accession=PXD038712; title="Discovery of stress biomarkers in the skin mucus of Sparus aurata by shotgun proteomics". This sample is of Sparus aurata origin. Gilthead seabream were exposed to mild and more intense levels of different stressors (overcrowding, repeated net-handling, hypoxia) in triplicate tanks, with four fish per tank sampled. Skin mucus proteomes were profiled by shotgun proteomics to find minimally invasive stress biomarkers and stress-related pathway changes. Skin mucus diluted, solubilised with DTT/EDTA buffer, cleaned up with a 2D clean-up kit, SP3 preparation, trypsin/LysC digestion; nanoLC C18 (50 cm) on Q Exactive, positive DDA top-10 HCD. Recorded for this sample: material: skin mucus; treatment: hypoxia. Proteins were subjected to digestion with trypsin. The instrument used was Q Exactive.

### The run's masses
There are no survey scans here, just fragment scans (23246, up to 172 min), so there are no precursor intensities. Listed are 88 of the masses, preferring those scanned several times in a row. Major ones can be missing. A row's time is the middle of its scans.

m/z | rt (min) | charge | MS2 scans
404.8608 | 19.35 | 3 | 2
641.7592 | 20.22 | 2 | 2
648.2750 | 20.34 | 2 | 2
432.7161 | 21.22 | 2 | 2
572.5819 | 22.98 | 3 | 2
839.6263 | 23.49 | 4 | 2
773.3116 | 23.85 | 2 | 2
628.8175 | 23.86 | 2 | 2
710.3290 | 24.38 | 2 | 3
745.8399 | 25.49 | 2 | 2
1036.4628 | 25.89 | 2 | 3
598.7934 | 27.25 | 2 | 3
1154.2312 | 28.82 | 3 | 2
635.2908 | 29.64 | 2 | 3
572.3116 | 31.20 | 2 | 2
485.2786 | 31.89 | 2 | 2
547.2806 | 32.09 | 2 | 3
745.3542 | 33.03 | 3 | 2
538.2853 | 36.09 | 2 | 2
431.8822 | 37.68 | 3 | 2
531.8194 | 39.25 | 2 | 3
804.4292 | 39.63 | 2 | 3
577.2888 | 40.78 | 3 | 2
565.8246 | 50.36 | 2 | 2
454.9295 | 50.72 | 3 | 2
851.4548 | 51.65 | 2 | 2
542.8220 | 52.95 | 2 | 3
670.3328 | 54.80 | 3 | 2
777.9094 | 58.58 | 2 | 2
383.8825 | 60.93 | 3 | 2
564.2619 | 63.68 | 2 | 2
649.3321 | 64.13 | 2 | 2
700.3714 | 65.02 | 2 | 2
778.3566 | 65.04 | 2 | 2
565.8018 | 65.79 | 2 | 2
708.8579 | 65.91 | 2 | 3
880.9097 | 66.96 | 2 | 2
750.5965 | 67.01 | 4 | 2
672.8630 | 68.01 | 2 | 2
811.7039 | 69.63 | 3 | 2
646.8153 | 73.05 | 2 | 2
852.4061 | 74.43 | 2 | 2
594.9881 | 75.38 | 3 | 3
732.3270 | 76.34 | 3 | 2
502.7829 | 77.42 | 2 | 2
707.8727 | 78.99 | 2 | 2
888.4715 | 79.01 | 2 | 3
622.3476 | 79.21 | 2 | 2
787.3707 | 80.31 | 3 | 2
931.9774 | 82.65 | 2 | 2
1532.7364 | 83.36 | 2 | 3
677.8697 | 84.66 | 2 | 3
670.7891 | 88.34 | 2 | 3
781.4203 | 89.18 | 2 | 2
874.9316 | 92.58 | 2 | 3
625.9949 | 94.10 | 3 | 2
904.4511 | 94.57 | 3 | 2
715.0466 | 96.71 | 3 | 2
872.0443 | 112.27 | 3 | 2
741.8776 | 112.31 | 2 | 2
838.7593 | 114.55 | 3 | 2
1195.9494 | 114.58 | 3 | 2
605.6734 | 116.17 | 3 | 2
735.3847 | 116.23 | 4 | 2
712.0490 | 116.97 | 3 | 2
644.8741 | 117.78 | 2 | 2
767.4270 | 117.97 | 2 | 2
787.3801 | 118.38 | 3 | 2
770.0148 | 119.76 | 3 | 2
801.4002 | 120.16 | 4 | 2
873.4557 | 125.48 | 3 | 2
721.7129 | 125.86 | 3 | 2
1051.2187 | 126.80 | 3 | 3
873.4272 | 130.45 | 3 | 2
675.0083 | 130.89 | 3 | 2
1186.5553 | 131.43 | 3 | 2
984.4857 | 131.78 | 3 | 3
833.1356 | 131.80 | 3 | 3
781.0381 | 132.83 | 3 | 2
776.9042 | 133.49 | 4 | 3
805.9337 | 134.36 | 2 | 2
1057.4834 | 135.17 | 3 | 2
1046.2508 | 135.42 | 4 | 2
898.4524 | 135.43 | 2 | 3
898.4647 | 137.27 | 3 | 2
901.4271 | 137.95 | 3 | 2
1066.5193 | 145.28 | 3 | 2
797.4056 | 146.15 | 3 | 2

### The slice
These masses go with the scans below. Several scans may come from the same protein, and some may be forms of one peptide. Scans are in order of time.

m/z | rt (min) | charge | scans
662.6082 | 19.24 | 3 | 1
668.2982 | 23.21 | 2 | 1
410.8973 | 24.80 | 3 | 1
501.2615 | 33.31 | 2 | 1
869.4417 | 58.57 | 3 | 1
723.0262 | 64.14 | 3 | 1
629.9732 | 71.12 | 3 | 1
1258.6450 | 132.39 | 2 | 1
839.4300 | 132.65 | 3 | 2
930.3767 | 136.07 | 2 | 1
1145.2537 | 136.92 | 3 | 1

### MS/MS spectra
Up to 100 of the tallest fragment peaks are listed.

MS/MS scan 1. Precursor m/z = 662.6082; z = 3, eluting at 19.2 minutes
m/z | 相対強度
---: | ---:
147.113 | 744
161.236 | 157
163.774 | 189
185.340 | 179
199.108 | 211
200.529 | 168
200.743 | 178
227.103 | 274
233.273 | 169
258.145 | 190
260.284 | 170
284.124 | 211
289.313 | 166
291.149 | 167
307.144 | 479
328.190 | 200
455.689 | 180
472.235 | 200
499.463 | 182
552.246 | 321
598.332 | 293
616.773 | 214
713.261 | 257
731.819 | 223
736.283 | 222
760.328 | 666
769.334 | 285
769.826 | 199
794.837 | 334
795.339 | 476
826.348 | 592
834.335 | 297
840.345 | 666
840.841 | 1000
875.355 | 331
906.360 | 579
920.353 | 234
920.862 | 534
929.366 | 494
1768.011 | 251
Match: (ac)-ASTEARREC(cam)ETEGC(cam)C(cam)K
Posterior probability: 90%
Ion assignments:
m/z 147.113: y1
m/z 284.124: b3-H2O
m/z 307.144: y2
m/z 472.235: b8^2
m/z 552.246: b9^2
m/z 616.773: b10^2
m/z 731.819: b12^2
m/z 736.283: y6-H2O
m/z 760.328: b13^2
m/z 834.335: y13-NH3^2
m/z 840.345: b14^2
m/z 840.841: b14^2 iso1
m/z 920.353: b15^2

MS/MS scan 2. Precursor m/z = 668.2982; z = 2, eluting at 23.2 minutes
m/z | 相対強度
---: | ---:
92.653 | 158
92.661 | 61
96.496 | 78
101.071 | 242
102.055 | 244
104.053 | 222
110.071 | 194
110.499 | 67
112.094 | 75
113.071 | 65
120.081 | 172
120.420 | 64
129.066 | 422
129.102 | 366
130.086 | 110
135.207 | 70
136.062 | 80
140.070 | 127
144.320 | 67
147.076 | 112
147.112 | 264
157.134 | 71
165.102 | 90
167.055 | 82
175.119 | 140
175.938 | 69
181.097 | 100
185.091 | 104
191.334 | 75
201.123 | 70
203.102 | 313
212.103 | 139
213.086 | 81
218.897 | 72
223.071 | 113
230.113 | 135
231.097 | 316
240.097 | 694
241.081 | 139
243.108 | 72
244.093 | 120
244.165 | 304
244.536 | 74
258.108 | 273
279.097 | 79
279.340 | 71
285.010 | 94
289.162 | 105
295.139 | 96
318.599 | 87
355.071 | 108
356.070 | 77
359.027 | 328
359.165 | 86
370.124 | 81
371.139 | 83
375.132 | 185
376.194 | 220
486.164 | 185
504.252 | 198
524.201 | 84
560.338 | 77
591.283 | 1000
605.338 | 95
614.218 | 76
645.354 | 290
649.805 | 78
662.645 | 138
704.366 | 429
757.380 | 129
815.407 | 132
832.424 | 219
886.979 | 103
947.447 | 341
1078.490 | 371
Match: EQMDQISQSNR
Posterior probability: 90%
Ion assignments:
m/z 101.071: Q immonium
m/z 102.055: a1
m/z 104.053: M immonium
m/z 175.119: y1
m/z 201.123: int(IS)
m/z 230.113: a2
m/z 240.097: b2-H2O
m/z 241.081: b2-NH3
m/z 244.093: int(DQ)
m/z 258.108: b2
m/z 289.162: y2
m/z 359.165: y3-NH3
m/z 371.139: b3-H2O
m/z 375.132: int(QMD)
m/z 376.194: y3
m/z 486.164: b4-H2O
m/z 504.252: y4
m/z 591.283: y5
m/z 614.218: b5-H2O
m/z 704.366: y6
m/z 815.407: y7-NH3
m/z 832.424: y7
m/z 947.447: y8
m/z 1078.490: y9

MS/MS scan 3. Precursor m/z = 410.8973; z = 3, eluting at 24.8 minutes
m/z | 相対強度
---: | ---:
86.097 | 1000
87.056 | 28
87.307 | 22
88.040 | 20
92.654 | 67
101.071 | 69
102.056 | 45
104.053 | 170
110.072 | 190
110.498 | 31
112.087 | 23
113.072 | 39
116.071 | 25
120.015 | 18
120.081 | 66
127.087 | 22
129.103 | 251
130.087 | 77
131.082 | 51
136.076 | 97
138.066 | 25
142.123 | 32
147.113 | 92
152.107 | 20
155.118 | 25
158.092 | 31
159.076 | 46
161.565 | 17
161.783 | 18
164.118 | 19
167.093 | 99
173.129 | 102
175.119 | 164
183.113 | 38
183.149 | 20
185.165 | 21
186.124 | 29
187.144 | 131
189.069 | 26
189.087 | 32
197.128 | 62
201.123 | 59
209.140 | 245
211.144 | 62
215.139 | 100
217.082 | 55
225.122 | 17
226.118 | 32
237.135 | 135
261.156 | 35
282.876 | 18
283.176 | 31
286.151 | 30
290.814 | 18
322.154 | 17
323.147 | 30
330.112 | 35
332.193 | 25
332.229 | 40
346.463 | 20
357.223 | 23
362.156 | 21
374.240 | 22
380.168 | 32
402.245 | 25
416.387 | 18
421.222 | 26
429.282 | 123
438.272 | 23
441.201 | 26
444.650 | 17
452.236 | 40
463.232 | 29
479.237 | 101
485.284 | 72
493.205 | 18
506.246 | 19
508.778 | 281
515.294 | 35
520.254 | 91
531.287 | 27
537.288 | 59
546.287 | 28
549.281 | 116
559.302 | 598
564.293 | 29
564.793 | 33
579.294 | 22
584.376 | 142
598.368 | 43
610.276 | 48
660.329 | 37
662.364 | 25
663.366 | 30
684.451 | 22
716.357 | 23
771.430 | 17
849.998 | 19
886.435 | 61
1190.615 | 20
Match: ITLSREEVQR
Posterior probability: 99%
Ion assignments:
m/z 86.097: L/I immonium
m/z 101.071: Q immonium
m/z 102.056: E immonium
m/z 112.087: R-NH3 immonium
m/z 158.092: y1-NH3
m/z 175.119: y1
m/z 187.144: a2
m/z 197.128: b2-H2O
m/z 215.139: b2
m/z 286.151: y2-NH3
m/z 322.154: y5-NH3^2
m/z 357.223: int(LSR)
m/z 402.245: y3
m/z 452.236: y7^2
m/z 508.778: y8^2
m/z 531.287: y4
m/z 559.302: y9^2
m/z 660.329: y5
m/z 886.435: y7-NH3

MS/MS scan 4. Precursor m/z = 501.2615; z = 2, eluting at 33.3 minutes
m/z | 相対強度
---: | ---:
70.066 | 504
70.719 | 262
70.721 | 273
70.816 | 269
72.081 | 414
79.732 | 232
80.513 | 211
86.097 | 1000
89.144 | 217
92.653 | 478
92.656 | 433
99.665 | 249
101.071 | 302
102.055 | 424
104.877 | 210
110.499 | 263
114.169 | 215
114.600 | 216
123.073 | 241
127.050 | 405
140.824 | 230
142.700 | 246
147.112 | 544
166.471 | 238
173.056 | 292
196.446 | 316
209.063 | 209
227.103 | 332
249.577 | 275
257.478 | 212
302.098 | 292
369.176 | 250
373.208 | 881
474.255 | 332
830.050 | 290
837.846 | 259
Match: GDEILTPEK
Posterior probability: 99%
Ion assignments:
m/z 70.066: P immonium
m/z 86.097: L/I immonium
m/z 102.055: E immonium
m/z 147.112: y1
m/z 173.056: b2
m/z 302.098: b3
m/z 373.208: y3
m/z 474.255: y4

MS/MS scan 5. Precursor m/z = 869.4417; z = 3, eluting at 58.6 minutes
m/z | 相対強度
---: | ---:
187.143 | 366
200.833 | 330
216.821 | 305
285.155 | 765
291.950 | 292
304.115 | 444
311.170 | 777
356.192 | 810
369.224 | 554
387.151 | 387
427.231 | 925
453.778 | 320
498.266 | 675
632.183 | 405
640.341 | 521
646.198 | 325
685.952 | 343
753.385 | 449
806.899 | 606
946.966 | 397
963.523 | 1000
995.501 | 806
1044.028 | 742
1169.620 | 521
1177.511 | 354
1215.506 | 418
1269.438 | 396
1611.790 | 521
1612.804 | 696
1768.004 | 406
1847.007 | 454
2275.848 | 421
Match: AAAAAAAAAAAAAAPSEEPEVNGSKPVSR
Posterior probability: 90%
Ion assignments:
m/z 285.155: b4
m/z 311.170: int(AAAP)
m/z 356.192: b5
m/z 427.231: b6
m/z 498.266: b7
m/z 640.341: b9
m/z 1169.620: y11
m/z 1611.790: y15
m/z 1612.804: y15 iso1

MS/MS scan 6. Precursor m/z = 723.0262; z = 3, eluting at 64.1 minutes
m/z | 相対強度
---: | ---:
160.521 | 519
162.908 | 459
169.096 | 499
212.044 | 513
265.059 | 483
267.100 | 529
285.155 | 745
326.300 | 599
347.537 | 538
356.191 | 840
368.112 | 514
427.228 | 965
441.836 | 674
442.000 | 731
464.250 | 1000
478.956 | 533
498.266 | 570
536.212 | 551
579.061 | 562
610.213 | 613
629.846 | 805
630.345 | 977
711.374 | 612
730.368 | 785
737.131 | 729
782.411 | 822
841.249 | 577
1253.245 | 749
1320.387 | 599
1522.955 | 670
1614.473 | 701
Relative to scan 5, this peptide measures about 439.25 Da lighter. Shared peaks include scan 5's b4, b5, b6 and b7. Shifted by that mass: scan 5's y11 to 730.368 (y7 here).
Match: AAAAAAAAAAAAAAPSEEPEVNGSK
Posterior probability: 90%
Ion assignments:
m/z 285.155: b4
m/z 356.191: b5
m/z 427.228: b6
m/z 498.266: b7
m/z 711.374: b10
m/z 730.368: y7
m/z 782.411: b11

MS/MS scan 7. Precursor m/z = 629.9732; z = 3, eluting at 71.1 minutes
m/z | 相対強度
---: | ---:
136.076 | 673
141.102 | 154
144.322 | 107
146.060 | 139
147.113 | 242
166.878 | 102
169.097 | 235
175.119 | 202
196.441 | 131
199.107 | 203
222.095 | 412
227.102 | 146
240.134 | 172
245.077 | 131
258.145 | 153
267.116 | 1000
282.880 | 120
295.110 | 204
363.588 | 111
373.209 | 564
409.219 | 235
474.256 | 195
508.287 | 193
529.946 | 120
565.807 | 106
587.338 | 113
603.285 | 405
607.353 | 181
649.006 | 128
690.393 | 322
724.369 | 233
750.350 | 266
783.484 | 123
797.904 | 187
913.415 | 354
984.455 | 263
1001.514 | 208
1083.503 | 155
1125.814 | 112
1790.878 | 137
Compared with scan 4, the neutral mass is about 886.39 Da heavier. Shared peaks include scan 4's y1, y3 and y4.
Match: MYFTSEKGDEILTPEK
Posterior probability: 90%
Ion assignments:
m/z 136.076: Y immonium
m/z 147.113: y1
m/z 258.145: y2-H2O
m/z 267.116: a2
m/z 295.110: b2
m/z 373.209: y3
m/z 474.256: y4
m/z 587.338: y5
m/z 1001.514: y9

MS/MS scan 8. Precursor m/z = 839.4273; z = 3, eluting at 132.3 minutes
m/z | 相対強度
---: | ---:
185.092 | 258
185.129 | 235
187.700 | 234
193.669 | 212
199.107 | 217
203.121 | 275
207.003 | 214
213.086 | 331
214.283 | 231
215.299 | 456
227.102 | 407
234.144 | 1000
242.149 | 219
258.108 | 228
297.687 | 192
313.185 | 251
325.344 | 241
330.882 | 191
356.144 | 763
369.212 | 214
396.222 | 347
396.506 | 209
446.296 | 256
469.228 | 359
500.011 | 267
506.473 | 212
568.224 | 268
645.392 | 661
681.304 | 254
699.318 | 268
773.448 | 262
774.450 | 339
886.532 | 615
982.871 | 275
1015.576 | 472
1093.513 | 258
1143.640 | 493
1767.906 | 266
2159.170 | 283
Match: ETPEELTSASSQLQELQAQLVSK
Posterior probability: 90%
Ion assignments:
m/z 213.086: b2-H2O
m/z 234.144: y2
m/z 313.185: int(LQA)
m/z 356.144: int(PEE)
m/z 446.296: y4
m/z 469.228: int(PEEL)
m/z 568.224: b5-H2O
m/z 645.392: y6
m/z 681.304: b6-H2O
m/z 699.318: b6
m/z 773.448: y7
m/z 886.532: y8
m/z 1015.576: y9
m/z 1143.640: y10

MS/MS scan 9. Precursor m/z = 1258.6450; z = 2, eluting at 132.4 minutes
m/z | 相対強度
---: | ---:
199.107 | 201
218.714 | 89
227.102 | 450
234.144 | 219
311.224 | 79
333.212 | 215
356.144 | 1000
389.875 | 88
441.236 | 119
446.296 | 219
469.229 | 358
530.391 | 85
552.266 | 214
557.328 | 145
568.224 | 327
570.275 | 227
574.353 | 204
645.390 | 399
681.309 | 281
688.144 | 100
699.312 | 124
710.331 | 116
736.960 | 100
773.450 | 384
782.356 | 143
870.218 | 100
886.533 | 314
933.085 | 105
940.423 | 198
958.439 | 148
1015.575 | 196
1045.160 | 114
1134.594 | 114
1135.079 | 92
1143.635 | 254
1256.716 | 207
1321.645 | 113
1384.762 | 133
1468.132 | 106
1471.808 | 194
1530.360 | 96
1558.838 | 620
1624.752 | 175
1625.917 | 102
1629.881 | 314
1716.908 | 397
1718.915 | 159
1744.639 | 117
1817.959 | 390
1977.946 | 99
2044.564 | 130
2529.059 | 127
Same neutral mass as scan 8, in a different charge state and at about the same time. The peaks in common include that scan's b6, y2, y4, y6, y7, y8, y9 and y10.
Match: ETPEELTSASSQLQELQAQLVSK
Posterior probability: 99%
Ion assignments:
m/z 199.107: int(TP)
m/z 227.102: int(PE)
m/z 234.144: y2
m/z 333.212: y3
m/z 356.144: int(PEE)
m/z 446.296: y4
m/z 469.229: int(PEEL)
m/z 557.328: y5-NH3
m/z 568.224: b5-H2O
m/z 570.275: int(PEELT)
m/z 574.353: y5
m/z 645.390: y6
m/z 681.309: b6-H2O
m/z 699.312: b6
m/z 773.450: y7
m/z 782.356: b7-H2O
m/z 886.533: y8
m/z 940.423: b9-H2O
m/z 958.439: b9
m/z 1015.575: y9
m/z 1134.594: y21-H2O^2
m/z 1135.079: y21-NH3^2
m/z 1143.635: y10
m/z 1256.716: y11
m/z 1471.808: y13
m/z 1558.838: y14
m/z 1629.881: y15
m/z 1716.908: y16
m/z 1817.959: y17

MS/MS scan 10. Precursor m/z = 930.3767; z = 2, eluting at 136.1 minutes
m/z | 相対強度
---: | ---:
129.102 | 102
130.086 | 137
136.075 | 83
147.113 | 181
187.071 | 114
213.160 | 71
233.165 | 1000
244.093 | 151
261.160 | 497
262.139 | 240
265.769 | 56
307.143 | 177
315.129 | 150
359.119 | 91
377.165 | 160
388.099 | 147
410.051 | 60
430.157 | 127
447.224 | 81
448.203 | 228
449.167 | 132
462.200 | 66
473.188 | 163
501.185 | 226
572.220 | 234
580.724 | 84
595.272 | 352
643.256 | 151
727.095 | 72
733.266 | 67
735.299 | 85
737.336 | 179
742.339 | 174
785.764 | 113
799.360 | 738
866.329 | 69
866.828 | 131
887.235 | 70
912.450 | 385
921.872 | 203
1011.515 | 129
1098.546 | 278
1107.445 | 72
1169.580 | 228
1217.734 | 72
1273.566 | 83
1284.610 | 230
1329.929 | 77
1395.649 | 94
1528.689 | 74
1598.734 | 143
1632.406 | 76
Match: unassigned
Seems to contain ions of: FIADQDASVIGFFADDK, charge 2, m/z 929.95; its peaks: y1 147.113, b2 261.160, y2 262.139, y3 377.165, b4 447.224, y4 448.203, y5 595.272, y6 742.339, y7 799.360, y8 912.450, y9 1011.515, y10 1098.546, y11 1169.580, y12 1284.610, y15 1598.734

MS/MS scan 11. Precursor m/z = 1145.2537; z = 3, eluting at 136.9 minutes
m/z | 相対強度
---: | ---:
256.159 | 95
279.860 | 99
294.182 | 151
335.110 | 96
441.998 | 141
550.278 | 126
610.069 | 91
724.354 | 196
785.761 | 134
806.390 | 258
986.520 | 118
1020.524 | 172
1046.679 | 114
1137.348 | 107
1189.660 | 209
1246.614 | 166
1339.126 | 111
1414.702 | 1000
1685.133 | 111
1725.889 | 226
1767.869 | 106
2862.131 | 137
Match: QLLETAIDTPPVAETEPTLPAPETLGAQFNNR
Posterior probability: 60%
Runners-up: anything else - 40%
Ion assignments:
m/z 294.182: int(PPV)
m/z 550.278: y4
m/z 806.390: y7
m/z 1020.524: y9
m/z 1246.614: y11
m/z 1414.702: y13
m/z 1725.889: y16

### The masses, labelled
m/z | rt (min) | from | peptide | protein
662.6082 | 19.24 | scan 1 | (ac)-ASTEARREC(cam)ETEGC(cam)C(cam)K | METAP1
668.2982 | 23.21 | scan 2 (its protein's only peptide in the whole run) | EQMDQISQSNR | EXOC1 (rests on one peptide)
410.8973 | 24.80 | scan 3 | ITLSREEVQR | myh14
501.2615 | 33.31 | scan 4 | GDEILTPEK | Ig-like domain-containing protein (A0A671USN8)
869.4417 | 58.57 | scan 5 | AAAAAAAAAAAAAAPSEEPEVNGSKPVSR | KTN1
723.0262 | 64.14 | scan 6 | AAAAAAAAAAAAAAPSEEPEVNGSK | KTN1
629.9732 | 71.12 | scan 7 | MYFTSEKGDEILTPEK | Ig-like domain-containing protein (A0A671USN8)
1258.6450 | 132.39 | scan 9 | ETPEELTSASSQLQELQAQLVSK | KTN1
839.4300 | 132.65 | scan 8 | ETPEELTSASSQLQELQAQLVSK | KTN1
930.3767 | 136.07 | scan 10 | no label | -
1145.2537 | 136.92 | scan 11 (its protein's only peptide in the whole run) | QLLETAIDTPPVAETEPTLPAPETLGAQFNNR (uncertain) | VIRMA, if the peptide is right (rests on one peptide)

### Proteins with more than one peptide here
- Scans 4 and 7: 2 peptides of Ig-like domain-containing protein (A0A671USN8). These scans cover residues 390-405 of its 582 residues.
- Scans 5, 6, 8 and 9: 3 peptides of Kinectin 1 (KTN1, A0A671USY5). These scans cover residues 147-175 and 843-865 of its 1242 residues.